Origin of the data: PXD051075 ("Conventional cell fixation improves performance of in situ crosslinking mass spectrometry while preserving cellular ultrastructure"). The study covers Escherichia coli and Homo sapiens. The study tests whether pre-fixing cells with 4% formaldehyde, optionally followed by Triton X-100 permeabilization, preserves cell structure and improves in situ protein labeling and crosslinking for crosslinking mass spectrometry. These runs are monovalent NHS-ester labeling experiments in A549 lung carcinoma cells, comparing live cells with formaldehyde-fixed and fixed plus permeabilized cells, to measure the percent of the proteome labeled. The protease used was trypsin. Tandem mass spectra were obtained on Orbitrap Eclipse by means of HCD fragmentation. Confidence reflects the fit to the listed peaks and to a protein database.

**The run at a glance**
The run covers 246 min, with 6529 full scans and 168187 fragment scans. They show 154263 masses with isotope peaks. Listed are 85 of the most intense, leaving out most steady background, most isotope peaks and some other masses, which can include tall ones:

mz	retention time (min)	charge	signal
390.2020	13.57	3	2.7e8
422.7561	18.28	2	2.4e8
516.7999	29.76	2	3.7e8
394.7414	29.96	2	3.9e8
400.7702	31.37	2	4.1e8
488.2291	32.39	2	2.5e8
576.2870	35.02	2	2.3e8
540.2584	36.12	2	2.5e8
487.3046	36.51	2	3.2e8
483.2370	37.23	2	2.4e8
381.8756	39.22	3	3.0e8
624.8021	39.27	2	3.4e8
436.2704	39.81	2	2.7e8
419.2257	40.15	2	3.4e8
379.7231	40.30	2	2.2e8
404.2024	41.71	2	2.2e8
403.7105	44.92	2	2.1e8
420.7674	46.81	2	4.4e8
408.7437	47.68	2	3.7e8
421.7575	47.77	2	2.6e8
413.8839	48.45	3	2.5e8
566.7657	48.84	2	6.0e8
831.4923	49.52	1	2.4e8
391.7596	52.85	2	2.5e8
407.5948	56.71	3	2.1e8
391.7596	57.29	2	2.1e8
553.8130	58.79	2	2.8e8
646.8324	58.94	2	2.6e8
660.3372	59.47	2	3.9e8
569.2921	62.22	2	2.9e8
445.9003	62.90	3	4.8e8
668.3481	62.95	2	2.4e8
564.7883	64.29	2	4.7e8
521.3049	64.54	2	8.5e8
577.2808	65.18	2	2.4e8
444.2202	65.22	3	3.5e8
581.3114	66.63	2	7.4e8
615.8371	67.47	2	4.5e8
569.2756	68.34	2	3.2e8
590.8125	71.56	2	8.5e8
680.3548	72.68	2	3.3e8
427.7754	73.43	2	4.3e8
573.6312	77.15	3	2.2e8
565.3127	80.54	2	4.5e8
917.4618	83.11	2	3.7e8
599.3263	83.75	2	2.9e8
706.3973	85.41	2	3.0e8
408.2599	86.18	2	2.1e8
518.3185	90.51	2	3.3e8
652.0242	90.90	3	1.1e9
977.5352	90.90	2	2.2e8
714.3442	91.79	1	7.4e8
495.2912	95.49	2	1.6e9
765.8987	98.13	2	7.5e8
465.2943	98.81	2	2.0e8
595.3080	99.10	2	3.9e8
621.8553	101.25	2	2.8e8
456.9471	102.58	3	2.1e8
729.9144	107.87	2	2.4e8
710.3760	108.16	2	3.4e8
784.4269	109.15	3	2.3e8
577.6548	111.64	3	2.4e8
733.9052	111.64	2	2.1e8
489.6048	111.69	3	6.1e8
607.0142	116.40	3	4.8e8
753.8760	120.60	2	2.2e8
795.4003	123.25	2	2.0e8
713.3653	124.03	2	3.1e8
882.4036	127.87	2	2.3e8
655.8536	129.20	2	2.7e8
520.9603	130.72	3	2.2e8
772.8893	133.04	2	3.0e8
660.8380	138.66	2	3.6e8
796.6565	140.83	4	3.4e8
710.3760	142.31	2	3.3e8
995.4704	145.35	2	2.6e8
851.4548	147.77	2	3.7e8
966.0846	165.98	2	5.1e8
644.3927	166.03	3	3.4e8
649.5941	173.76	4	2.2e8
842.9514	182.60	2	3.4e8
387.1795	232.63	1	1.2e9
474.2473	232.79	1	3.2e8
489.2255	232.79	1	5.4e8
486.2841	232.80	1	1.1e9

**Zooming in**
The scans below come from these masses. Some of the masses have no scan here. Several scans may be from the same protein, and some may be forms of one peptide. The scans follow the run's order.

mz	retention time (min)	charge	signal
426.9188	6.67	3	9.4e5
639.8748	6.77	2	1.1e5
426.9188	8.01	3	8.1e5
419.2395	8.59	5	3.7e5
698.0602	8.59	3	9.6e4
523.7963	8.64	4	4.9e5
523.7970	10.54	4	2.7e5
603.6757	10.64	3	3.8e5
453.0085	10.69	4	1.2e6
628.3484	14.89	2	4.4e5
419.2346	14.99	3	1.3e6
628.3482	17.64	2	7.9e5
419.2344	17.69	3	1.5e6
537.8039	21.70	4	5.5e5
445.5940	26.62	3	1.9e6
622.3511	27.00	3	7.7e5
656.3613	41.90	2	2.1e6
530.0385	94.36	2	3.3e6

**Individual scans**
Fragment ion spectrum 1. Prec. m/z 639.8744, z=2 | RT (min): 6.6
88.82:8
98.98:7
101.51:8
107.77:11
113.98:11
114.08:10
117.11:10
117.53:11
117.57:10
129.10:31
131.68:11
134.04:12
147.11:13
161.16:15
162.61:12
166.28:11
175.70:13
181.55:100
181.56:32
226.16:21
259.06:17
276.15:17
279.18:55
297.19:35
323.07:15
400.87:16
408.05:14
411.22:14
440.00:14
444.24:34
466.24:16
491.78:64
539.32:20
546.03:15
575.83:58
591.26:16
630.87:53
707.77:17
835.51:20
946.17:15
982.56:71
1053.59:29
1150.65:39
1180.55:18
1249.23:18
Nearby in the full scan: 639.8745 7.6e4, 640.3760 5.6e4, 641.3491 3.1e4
Labelled peaks: 982.56 is y8+, 491.78 is y8++, 575.83 is y10++, 279.18 is b3-H2O+, 630.87 is parent-H2O++, 1150.65 is y10+, 297.19 is b3+, 444.24 is y4+, 129.10 is y1-H2O+, 1053.59 is y9+, 226.16 is b2+, 539.32 is PEKK(+56.03) internal, 835.51 is b7+, 276.15 is y2+, 147.11 is y1+
Likeliest peptide: KPAPEKK(+56.03)PAEK
Assignment confidence: low, 55%
Not ruled out: KPAPEK(+56.03)KPAEK [very low, 30%]
Positional isomers that this scan does not fully resolve.

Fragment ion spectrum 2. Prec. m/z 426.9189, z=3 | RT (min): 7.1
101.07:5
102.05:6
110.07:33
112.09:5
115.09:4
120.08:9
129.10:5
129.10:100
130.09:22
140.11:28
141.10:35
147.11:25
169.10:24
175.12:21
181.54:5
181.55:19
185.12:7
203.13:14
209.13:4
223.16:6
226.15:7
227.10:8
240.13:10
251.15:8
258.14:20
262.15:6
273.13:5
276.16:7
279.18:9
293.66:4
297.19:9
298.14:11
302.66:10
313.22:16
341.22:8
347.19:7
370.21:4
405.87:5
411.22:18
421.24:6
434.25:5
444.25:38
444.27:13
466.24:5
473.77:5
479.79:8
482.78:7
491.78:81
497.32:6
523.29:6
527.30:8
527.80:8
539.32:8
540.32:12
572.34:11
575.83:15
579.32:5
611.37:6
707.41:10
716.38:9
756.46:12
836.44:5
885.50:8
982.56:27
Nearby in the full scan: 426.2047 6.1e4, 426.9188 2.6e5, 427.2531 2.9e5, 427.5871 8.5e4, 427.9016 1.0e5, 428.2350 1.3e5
Labelled peaks: 129.10 is y1-H2O+, 491.78 is y8++, 444.25 is y4+, 982.56 is y8+, 147.11 is y1+, 130.09 is y1-NH3+, 258.14 is y2-H2O+, 411.22 is PEK(+56.03) internal, 575.83 is y10++, 756.46 is y6+, 298.14 is APE internal, 572.34 is y5+, 707.41 is b6+, 297.19 is b3+, 279.18 is b3-H2O+, 527.80 is y9++ isotope, 527.30 is y9++, 539.32 is PEK(+56.03)K internal, 885.50 is y7+, 347.19 is y3+, 276.16 is y2+, 482.78 is y8-H2O++, 226.15 is b2+, 102.05 is immonium E, 421.24 is parent-NH3+++, 523.29 is b5+, 434.25 is y7-H2O++, 579.32 is PAPEK(+56.03) internal, 209.13 is b2-NH3+
Likeliest peptide: KPAPEK(+56.03)KPAEK
Assignment confidence: fairly high, 90%
Not ruled out: none close

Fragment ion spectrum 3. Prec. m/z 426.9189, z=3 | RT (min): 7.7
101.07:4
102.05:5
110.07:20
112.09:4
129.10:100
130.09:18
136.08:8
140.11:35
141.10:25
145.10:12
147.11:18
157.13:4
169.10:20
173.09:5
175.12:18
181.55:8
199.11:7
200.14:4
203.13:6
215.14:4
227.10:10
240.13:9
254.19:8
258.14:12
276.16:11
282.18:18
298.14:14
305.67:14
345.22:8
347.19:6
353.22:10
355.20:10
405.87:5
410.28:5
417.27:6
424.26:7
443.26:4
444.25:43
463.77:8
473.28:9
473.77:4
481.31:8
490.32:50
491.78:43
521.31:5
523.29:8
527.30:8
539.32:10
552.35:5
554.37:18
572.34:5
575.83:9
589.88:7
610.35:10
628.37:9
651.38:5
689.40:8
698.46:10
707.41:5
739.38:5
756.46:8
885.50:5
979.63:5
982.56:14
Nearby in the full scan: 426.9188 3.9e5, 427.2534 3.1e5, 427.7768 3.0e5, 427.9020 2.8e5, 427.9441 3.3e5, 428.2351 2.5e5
Same precursor as scan 2. Recurring here: scan 2's y4+, y5+, y6+, y7+, y8+, y8++, y9++ and y10++.
Labelled peaks: 129.10 is y1-H2O+, 491.78 is y8++, 444.25 is y4+, 147.11 is y1+, 130.09 is y1-NH3+, 982.56 is y8+, 298.14 is APE internal, 258.14 is y2-H2O+, 276.16 is y2+, 539.32 is PEK(+56.03)K internal, 575.83 is y10++, 481.31 is K(+56.03)KPA internal, 756.46 is y6+, 527.30 is y9++, 523.29 is b5+, 689.40 is b6-H2O+, 347.19 is y3+, 102.05 is immonium E, 885.50 is y7+, 410.28 is K(+56.03)KP internal, 707.41 is b6+, 572.34 is y5+, 443.26 is y7++
Likeliest peptide: KPAPEK(+56.03)KPAEK
Assignment confidence: low, 60%
Not ruled out: KPAPEKK(+56.03)PAEK [very low, 30%]
Positional isomers that this scan does not fully resolve.

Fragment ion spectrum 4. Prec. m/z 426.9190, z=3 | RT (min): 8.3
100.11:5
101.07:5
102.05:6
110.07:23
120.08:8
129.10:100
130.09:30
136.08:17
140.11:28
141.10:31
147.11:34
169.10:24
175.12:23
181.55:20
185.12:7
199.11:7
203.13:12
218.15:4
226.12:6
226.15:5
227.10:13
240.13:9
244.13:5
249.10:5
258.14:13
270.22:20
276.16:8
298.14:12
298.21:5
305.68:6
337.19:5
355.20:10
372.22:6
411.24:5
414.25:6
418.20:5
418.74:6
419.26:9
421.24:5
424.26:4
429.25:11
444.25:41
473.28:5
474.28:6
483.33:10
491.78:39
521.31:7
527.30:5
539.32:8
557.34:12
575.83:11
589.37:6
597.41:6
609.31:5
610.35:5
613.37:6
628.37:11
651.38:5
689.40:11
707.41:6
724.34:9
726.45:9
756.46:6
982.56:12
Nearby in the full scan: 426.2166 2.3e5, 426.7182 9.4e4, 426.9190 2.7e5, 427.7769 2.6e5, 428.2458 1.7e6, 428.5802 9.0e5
The same precursor as scan 2. A modification may sit on another residue here, which would move the fragments between the two sites. Shared peaks include that scan's y1+, y2+, y4+, y6+, y8+, y8++, y9++ and y10++.
Labelled peaks: 129.10 is y1-H2O+, 444.25 is y4+, 491.78 is y8++, 147.11 is y1+, 130.09 is y1-NH3+, 258.14 is y2-H2O+, 982.56 is y8+, 298.14 is APE internal, 628.37 is y5+, 575.83 is y10++, 355.20 is PEK internal, 539.32 is PEKK(+56.03) internal, 276.16 is y2+, 707.41 is PAPEKK(+56.03) internal, 102.05 is immonium E, 756.46 is y6+, 527.30 is y9++, 421.24 is parent-NH3+++, 226.15 is b2+, 610.35 is y5-H2O+, 337.19 is PEK-H2O internal, 651.38 is b6+
Likeliest peptide: KPAPEKK(+56.03)PAEK
Assignment confidence: fairly high, 85%
Not ruled out: anything else [very low, 15%]

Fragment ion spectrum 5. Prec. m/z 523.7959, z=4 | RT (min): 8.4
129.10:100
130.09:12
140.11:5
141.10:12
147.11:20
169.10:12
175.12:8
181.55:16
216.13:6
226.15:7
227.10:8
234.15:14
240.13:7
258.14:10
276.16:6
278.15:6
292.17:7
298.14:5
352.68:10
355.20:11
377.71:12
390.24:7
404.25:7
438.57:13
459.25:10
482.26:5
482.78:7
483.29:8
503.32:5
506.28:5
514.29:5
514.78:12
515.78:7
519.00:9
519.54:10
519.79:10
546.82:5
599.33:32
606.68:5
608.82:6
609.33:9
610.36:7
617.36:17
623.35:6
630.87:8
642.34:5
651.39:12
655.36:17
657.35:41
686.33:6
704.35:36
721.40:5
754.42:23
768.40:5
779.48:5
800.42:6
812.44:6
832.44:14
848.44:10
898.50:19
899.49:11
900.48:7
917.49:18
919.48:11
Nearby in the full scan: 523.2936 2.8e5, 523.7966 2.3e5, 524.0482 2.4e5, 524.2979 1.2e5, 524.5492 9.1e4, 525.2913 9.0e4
Relative to scan 4, this peptide measures about 813.42 Da heavier. Shared peaks include scan 4's b2+, b6+, y1+ and y2+. Moved by the same mass, divided by the ion's charge: that scan's y8++ to 898.50 (y15++ here).
Labelled peaks: 129.10 is y1-H2O+, 657.35 is y11++, 704.35 is y6+, 599.33 is y15+++, 147.11 is y1+, 898.50 is y15++, 655.36 is y17+++, 832.44 is y7+, 438.57 is y11+++, 130.09 is y1-NH3+, 651.39 is b6+, 355.20 is PEK internal, 519.79 is parent-NH3++++ isotope, 519.54 is parent-NH3++++, 352.68 is y6++, 258.14 is y2-H2O+, 483.29 is PEKK internal, 630.87 is b11++, 610.36 is PAEK(+56.03)K internal, 390.24 is b7++, 226.15 is b2+, 276.16 is y2+, 608.82 is y10++, 278.15 is y7+++, 686.33 is y6-H2O+, 721.40 is y12++, 779.48 is b7+, 298.14 is APE internal, 482.26 is PAEK(+56.03) internal
Likeliest peptide: KPAPEKKPAEK(+56.03)KPTTEEK
Assignment confidence: fairly high, 85%
Not ruled out: anything else [very low, 15%]

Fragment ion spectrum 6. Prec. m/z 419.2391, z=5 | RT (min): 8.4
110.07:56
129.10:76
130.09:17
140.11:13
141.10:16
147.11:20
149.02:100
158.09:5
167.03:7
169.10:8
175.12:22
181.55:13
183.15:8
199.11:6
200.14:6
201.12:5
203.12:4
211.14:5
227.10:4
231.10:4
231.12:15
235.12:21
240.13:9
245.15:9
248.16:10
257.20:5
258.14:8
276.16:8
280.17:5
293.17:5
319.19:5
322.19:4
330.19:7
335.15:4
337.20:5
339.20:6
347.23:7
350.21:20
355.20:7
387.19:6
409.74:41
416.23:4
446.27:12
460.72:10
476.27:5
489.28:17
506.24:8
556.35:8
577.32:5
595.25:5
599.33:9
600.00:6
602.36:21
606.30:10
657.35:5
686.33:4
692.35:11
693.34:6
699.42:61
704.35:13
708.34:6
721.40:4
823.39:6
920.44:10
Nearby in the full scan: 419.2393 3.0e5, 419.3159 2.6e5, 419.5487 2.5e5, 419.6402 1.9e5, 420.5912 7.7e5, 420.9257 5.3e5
Labelled peaks: 129.10 is y1-H2O+, 147.11 is y1+, 130.09 is y1-NH3+, 704.35 is y6+, 599.33 is y15+++, 258.14 is y2-H2O+, 506.24 is y4+, 276.16 is y2+, 387.19 is y3-H2O+, 657.35 is y11++, 280.17 is b3-NH3+, 721.40 is y12++, 686.33 is y6-H2O+
Likeliest peptide: KPAPEKKPAEKK(+56.03)PTTEEK
Assignment confidence: very low, 20%
Not ruled out: KPAPEKKPAEK(+56.03)KPTTEEK [very low, 15%]; anything else [medium, 65%]
Positional isomers that this scan does not fully resolve.

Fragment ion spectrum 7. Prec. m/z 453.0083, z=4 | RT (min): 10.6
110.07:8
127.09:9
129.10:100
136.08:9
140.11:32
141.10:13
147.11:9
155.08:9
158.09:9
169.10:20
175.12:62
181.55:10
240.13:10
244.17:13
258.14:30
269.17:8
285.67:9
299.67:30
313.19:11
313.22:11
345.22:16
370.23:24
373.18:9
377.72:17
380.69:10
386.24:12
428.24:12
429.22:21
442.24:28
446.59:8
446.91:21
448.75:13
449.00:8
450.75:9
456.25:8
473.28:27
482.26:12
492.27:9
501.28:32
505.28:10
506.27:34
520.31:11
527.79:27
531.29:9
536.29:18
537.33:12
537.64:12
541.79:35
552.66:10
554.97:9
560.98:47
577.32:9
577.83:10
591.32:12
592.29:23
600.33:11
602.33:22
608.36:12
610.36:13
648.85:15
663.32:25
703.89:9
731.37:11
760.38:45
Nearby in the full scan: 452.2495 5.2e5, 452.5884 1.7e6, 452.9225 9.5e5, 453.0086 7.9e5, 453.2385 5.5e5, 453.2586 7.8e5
Labelled peaks: 560.98 is y15+++, 258.14 is y3+, 536.29 is y10++, 448.75 is parent-NH3++++, 610.36 is b5+, 386.24 is y4+, 313.19 is y6-H2O++, 600.33 is y11++, 240.13 is y3-H2O+, 449.00 is parent-NH3++++ isotope
Likeliest peptide: KPAEK(+56.03)KPTTEEKKPAA
Assignment confidence: very low, 25%
Not ruled out: anything else [medium, 75%]

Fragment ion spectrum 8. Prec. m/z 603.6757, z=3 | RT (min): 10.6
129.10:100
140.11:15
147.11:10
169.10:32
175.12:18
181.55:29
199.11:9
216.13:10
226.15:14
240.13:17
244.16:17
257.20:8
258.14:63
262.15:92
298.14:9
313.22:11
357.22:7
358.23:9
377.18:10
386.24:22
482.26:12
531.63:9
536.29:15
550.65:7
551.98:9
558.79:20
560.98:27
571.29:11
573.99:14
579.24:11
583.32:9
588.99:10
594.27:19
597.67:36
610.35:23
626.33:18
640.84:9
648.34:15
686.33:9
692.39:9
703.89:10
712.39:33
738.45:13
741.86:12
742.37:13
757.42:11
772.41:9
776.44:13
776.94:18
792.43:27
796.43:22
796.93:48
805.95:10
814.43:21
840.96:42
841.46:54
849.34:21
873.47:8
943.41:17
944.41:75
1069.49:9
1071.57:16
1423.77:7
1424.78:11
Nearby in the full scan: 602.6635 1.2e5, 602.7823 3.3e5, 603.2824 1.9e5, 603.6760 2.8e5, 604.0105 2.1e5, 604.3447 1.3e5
Labelled peaks: 258.14 is y3+, 841.46 is y15++ isotope, 840.96 is y15++, 597.67 is parent-H2O+++, 712.39 is b12++, 560.98 is y15+++, 792.43 is y14++, 610.35 is b5+, 386.24 is y4+, 776.94 is b13++ isotope, 240.13 is y3-H2O+, 1071.57 is y10+, 536.29 is y10++, 648.34 is b11++, 226.15 is b2+, 776.44 is b13++, 738.45 is b6+, 482.26 is PAEK(+56.03) internal, 1424.78 is b12+ isotope, 772.41 is y7+, 298.14 is PAE internal, 686.33 is PTTEEK internal, 692.39 is y12++, 873.47 is y8+, 1423.77 is b12+
Likeliest peptide: KPAEK(+56.03)KPTTEEKKPAA
Assignment confidence: fairly high, 85%
Not ruled out: anything else [very low, 15%]

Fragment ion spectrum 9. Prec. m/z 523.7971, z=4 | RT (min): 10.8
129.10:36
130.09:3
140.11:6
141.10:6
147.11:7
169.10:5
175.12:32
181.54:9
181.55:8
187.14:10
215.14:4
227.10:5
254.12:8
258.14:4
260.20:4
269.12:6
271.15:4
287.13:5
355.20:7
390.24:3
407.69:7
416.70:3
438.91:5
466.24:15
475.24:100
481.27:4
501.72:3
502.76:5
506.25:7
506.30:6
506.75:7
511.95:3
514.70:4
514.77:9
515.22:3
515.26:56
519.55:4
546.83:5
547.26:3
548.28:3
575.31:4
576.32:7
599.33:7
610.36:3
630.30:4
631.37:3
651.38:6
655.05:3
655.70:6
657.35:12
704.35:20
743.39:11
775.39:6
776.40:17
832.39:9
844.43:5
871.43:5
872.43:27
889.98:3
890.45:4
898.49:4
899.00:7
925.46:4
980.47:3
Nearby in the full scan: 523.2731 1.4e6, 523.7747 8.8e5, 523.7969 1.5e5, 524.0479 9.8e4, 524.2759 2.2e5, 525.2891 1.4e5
Labelled peaks: 129.10 is y1-H2O+, 704.35 is y6+, 657.35 is y11++, 899.00 is y15++ isotope, 147.11 is y1+, 599.33 is y15+++, 651.38 is b6+, 519.55 is parent-NH3++++, 898.49 is y15++, 481.27 is y12+++, 258.14 is y2-H2O+, 130.09 is y1-NH3+, 390.24 is b7++, 889.98 is y15-NH3++
Likeliest peptide: KPAPEKKPAEKK(+56.03)PTTEEK
Assignment confidence: very low, 20%
Not ruled out: KPAPEKKPAEK(+56.03)KPTTEEK [very low, 15%]; anything else [medium, 65%]
Positional isomers that this scan does not fully resolve.

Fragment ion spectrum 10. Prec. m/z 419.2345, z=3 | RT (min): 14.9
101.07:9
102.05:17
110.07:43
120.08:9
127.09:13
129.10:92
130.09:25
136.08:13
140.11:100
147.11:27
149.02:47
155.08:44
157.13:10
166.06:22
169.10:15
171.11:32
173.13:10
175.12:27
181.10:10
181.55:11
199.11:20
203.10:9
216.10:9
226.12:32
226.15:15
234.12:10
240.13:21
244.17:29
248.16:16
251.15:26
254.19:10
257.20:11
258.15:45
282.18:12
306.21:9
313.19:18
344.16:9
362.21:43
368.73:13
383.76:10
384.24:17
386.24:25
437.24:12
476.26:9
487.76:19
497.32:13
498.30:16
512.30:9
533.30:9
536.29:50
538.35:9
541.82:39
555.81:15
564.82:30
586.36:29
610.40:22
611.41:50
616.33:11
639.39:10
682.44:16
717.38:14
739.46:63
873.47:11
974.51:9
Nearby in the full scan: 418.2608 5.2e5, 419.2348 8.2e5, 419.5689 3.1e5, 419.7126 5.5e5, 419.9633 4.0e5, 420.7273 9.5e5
Relative to scan 8, this peptide measures about 553.32 Da lighter. Recurring here: scan 8's y3+, y4+, y8+ and y10++.
Labelled peaks: 536.29 is y10++, 258.15 is y3+, 386.24 is y4+, 240.13 is y3-H2O+, 487.76 is y9++, 313.19 is y6-H2O++, 102.05 is immonium E, 437.24 is y8++, 282.18 is b2+, 873.47 is y8+, 254.19 is a2+, 157.13 is a1+, 974.51 is y9+
Likeliest peptide: K(+56.03)PTTEEKKPAA
Assignment confidence: fairly high, 90%
Not ruled out: none close

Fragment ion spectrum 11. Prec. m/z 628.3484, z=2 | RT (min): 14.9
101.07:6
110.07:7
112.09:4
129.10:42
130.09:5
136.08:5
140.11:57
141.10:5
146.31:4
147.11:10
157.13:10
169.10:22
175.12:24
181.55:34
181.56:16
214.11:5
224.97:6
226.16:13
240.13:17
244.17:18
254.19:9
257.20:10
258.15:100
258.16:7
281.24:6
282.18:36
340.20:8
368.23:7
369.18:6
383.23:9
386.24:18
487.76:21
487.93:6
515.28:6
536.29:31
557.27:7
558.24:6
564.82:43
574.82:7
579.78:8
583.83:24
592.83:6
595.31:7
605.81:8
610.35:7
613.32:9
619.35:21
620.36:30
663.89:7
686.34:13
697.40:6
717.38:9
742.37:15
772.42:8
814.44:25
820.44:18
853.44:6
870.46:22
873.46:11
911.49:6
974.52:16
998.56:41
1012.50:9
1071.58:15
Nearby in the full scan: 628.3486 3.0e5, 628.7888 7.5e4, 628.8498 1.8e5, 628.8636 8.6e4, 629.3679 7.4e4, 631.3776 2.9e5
The same neutral mass as scan 10, at another charge and at about the same time. Shared peaks include that scan's b2+, y3+, y4+, y9+, y9++ and y10++.
Labelled peaks: 258.15 is y3+, 998.56 is b8+, 282.18 is b2+, 536.29 is y10++, 583.83 is b10++, 870.46 is b7+, 169.10 is PA internal, 487.76 is y9++, 619.35 is parent-H2O++, 386.24 is y4+, 240.13 is y3-H2O+, 974.52 is y9+, 742.37 is b6+, 1071.58 is y10+, 226.16 is KP internal, 686.34 is PTTEEK internal, 157.13 is a1+, 257.20 is KK internal, 254.19 is a2+, 613.32 is b5+, 383.23 is b3+, 772.42 is y7+, 595.31 is b5-H2O+, 368.23 is y4-H2O+, 574.82 is b10-H2O++, 558.24 is PTTEE internal, 853.44 is b7-NH3+, 141.10 is PA-CO internal
Likeliest peptide: K(+56.03)PTTEEKKPAA
Assignment confidence: fairly high, 85%
Not ruled out: anything else [very low, 15%]

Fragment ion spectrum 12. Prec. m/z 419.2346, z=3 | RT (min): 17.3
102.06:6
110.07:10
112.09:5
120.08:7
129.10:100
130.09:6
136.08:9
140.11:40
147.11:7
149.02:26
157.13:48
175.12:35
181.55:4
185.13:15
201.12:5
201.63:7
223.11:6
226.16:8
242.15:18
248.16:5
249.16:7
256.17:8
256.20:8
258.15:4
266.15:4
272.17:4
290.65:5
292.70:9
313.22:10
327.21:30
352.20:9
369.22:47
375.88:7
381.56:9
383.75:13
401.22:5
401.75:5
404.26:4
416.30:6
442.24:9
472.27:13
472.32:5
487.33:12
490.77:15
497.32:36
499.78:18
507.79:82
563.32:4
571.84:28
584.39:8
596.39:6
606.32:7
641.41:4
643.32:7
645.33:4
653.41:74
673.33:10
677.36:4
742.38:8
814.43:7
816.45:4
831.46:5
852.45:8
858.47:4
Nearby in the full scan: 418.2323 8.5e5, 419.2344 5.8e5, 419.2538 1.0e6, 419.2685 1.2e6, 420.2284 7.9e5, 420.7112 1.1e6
Labelled peaks: 499.78 is b8++, 490.77 is b8-H2O++, 226.16 is b2+, 814.43 is b7+, 102.06 is immonium E, 258.15 is y3+
Likeliest peptide: KPTTEEKK(+56.03)PAA
Assignment confidence: very low, 35%
Not ruled out: anything else [medium, 65%]

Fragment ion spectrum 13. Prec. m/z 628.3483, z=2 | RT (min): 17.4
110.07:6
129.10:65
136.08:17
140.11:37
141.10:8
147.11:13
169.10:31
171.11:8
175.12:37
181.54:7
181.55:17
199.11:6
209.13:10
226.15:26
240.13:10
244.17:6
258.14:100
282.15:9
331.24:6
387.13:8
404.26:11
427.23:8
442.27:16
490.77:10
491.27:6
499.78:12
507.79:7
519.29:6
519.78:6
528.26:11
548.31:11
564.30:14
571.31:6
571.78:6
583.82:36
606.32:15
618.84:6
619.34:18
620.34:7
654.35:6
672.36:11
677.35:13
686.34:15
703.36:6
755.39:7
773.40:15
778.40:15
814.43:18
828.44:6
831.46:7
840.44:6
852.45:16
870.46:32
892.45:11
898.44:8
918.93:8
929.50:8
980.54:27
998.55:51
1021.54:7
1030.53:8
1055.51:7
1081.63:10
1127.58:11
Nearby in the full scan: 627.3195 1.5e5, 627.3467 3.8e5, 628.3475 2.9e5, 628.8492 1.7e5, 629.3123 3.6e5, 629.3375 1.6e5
The same precursor as scan 11, but 2 min later. A modification may sit on another residue here, which would move the fragments between the two sites. Shared peaks include scan 11's b8+, b10++ and y3+.
Labelled peaks: 258.14 is y3+, 998.55 is b8+, 583.82 is b10++, 169.10 is PA internal, 980.54 is b8-H2O+, 226.15 is b2+, 619.34 is parent-H2O++, 814.43 is b7+, 442.27 is y4+, 686.34 is b6+, 564.30 is y10++, 499.78 is b8++, 1127.58 is y10+, 548.31 is b9++, 240.13 is y3-H2O+, 209.13 is b2-NH3+, 490.77 is b8-H2O++, 1030.53 is y9+, 141.10 is PA-CO internal, 929.50 is y8+, 171.11 is PT-CO internal, 828.44 is y7+, 491.27 is b8-NH3++, 199.11 is PT internal, 571.31 is EEKK(+56.03) internal
Likeliest peptide: KPTTEEKK(+56.03)PAA
Assignment confidence: medium, 65%
Not ruled out: KPTTEEK(+56.03)KPAA [very low, 20%]
Positional isomers that this scan does not fully resolve.

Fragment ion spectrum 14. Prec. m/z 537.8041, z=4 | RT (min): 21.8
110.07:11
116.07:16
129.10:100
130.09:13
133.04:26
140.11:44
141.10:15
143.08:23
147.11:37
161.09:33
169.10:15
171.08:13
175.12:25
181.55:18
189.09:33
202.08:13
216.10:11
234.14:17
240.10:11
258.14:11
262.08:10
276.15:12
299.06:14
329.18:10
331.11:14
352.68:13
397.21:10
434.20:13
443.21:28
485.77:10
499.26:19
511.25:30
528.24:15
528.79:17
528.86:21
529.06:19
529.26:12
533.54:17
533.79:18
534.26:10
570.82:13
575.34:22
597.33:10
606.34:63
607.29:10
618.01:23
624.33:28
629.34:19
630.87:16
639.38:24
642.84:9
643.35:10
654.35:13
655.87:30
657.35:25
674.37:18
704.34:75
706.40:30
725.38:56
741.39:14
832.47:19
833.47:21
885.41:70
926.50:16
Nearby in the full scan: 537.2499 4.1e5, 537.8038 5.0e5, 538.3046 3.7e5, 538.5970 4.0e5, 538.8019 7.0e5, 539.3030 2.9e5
Labelled peaks: none made
Likeliest peptide: unassigned

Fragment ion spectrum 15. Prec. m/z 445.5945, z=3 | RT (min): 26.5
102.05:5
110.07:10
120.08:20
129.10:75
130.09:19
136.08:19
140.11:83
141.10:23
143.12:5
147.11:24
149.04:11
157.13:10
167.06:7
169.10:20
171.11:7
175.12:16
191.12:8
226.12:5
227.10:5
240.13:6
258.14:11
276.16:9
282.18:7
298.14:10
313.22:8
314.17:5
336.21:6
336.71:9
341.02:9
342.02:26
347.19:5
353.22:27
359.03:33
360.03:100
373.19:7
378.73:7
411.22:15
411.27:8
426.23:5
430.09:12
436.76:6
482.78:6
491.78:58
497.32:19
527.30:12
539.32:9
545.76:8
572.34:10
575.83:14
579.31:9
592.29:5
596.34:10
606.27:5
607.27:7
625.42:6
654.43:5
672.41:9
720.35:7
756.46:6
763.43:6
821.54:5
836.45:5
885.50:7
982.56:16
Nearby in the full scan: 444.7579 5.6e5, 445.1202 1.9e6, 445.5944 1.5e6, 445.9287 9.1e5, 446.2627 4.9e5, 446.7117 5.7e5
Relative to scan 4, the neutral mass is about 56.03 Da heavier. The peaks in common include that scan's y1+, y2+, y6+, y8+, y8++, y9++ and y10++. Moved by the same mass: scan 4's b2+ to 282.18.
Labelled peaks: 129.10 is y1-H2O+, 491.78 is y8++, 353.22 is b3+, 147.11 is y1+, 130.09 is y1-NH3+, 982.56 is y8+, 411.22 is PEK(+56.03) internal, 575.83 is y10++, 527.30 is y9++, 258.14 is y2-H2O+, 298.14 is APE internal, 157.13 is a1+, 572.34 is y5+, 276.16 is y2+, 579.31 is b5+, 539.32 is PEK(+56.03)K internal, 282.18 is b2+, 378.73 is y6++, 885.50 is y7+, 763.43 is b6+, 756.46 is y6+, 482.78 is y8-H2O++, 426.23 is y4-H2O+, 102.05 is immonium E, 347.19 is y3+
Likeliest peptide: K(+56.03)PAPEK(+56.03)KPAEK
Assignment confidence: medium, 75%
Not ruled out: (+56.03)-KPAPEK(+56.03)KPAEK [very low, 15%]
Positional isomers that this scan does not fully resolve.

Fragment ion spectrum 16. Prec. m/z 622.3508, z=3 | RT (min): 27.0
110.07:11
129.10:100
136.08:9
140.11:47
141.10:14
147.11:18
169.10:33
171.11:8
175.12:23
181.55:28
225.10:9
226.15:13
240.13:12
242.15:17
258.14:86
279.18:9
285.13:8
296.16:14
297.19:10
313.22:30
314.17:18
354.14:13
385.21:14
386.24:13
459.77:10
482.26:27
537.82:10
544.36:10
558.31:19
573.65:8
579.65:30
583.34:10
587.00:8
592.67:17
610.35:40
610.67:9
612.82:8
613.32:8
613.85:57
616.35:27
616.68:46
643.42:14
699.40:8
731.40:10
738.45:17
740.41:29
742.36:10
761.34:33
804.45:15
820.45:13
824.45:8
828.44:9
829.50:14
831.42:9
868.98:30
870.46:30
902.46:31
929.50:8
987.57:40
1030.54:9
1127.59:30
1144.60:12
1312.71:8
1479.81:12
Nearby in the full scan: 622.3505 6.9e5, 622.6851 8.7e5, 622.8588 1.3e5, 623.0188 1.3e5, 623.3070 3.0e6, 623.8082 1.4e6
Against scan 8, the neutral mass is about 56.03 Da heavier. Shared peaks include that scan's b2+, b5+, b6+, y3+ and y4+. Shifted by that mass, divided by the ion's charge: scan 8's b12+ to 1479.81, b12++ to 740.41, b13++ to 804.45, y7+ to 828.44, y8+ to 929.50.
Labelled peaks: 258.14 is y3+, 616.68 is parent-NH3+++, 610.35 is b5+, 868.98 is y15++, 1127.59 is y10+, 579.65 is y15+++, 740.41 is b12++, 616.35 is parent-H2O+++, 482.26 is PAEK(+56.03) internal, 738.45 is b6+, 804.45 is b13++, 385.21 is AEK(+56.03) internal, 386.24 is y4+, 226.15 is b2+, 820.45 is y14++, 1479.81 is b12+, 240.13 is y3-H2O+, 742.36 is PTTEEK(+56.03) internal, 731.40 is b12-H2O++, 459.77 is b8-H2O++, 297.19 is b3+, 828.44 is y7+, 279.18 is b3-H2O+, 1030.54 is y9+, 929.50 is y8+, 699.40 is y6+
Likeliest peptide: KPAEK(+56.03)KPTTEEK(+56.03)KPAA
Assignment confidence: medium, 65%
Not ruled out: KPAEKK(+56.03)PTTEEK(+56.03)KPAA [very low, 5%]; anything else [very low, 30%]
Positional isomers that this scan does not fully resolve.

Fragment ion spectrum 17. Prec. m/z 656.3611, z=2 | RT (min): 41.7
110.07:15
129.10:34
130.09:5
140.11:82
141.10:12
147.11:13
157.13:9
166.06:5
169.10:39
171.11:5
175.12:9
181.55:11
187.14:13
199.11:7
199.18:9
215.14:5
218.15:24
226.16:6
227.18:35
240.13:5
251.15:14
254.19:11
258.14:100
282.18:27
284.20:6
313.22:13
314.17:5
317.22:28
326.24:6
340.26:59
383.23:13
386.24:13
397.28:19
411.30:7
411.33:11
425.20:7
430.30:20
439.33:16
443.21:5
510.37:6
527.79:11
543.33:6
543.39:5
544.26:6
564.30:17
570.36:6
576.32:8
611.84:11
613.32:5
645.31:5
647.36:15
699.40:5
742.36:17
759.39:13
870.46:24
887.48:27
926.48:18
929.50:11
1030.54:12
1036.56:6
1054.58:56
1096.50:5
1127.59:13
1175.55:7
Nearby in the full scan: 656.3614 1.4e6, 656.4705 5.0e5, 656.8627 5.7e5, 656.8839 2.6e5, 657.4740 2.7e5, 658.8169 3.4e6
Relative to scan 11, the neutral mass is about 56.03 Da heavier. Recurring here: that scan's b2+, b3+, b5+, b6+, y3+ and y4+. Moved by the same mass, divided by the ion's charge: scan 11's b7+ to 926.48, b8+ to 1054.58, b10++ to 611.84, y9+ to 1030.54, y10+ to 1127.59.
Labelled peaks: 258.14 is y3+, 1054.58 is b8+, 282.18 is b2+, 926.48 is b7+, 564.30 is y10++, 742.36 is b6+, 647.36 is parent-H2O++, 383.23 is b3+, 386.24 is y4+, 1127.59 is y10+, 1030.54 is y9+, 254.19 is a2+, 611.84 is b10++, 929.50 is y8+, 527.79 is b8++, 157.13 is a1+, 576.32 is b9++, 425.20 is EEK(+56.03)-H2O internal, 544.26 is TEEK(+56.03) internal, 570.36 is y5+, 1036.56 is b8-H2O+, 613.32 is b5+, 240.13 is y3-H2O+, 443.21 is EEK(+56.03) internal, 699.40 is y6+
Likeliest peptide: (+56.03)-KPTTEEK(+56.03)KPAA
Assignment confidence: medium, 80%
Not ruled out: K(+56.03)PTTEEKK(+56.03)PAA [very low, 5%]; anything else [very low, 15%]
Positional isomers that this scan does not fully resolve.

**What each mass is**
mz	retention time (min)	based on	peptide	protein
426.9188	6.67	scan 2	KPAPEK(+56.03)KPAEK	RPL4
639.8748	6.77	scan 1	KPAPEKK(+56.03)PAEK (site uncertain)	RPL4
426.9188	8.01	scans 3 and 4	KPAPEKK(+56.03)PAEK	RPL4
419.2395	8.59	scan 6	KPAPEKKPAEKK(+56.03)PTTEEK (only a guess)	RPL4, if the peptide is right
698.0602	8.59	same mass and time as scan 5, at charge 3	KPAPEKKPAEK(+56.03)KPTTEEK	RPL4
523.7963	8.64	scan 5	KPAPEKKPAEK(+56.03)KPTTEEK	RPL4
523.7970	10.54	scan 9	KPAPEKKPAEKK(+56.03)PTTEEK (only a guess)	RPL4, if the peptide is right
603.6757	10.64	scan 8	KPAEK(+56.03)KPTTEEKKPAA	RPL4
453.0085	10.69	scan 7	KPAEK(+56.03)KPTTEEKKPAA (only a guess)	RPL4, if the peptide is right
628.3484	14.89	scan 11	K(+56.03)PTTEEKKPAA	RPL4
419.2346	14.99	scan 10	K(+56.03)PTTEEKKPAA	RPL4
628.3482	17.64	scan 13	KPTTEEKK(+56.03)PAA (site uncertain)	RPL4
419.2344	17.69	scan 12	KPTTEEKK(+56.03)PAA (only a guess)	RPL4, if the peptide is right
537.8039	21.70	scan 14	unassigned	-
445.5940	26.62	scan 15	K(+56.03)PAPEK(+56.03)KPAEK (site uncertain)	RPL4
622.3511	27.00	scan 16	KPAEK(+56.03)KPTTEEK(+56.03)KPAA (uncertain)	RPL4, if the peptide is right
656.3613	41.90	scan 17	(+56.03)-KPTTEEK(+56.03)KPAA (site uncertain)	RPL4
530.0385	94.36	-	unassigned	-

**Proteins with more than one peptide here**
- Scans 1, 2, 3, 4, 5, 8, 10, 11, 13, 15 and 17: 4 peptides of Large ribosomal subunit protein uL4 (RPL4, P36578). These scans cover residues 406-427 of its 427 residues. Scans 6, 7, 9, 12 and 16 may belong here too.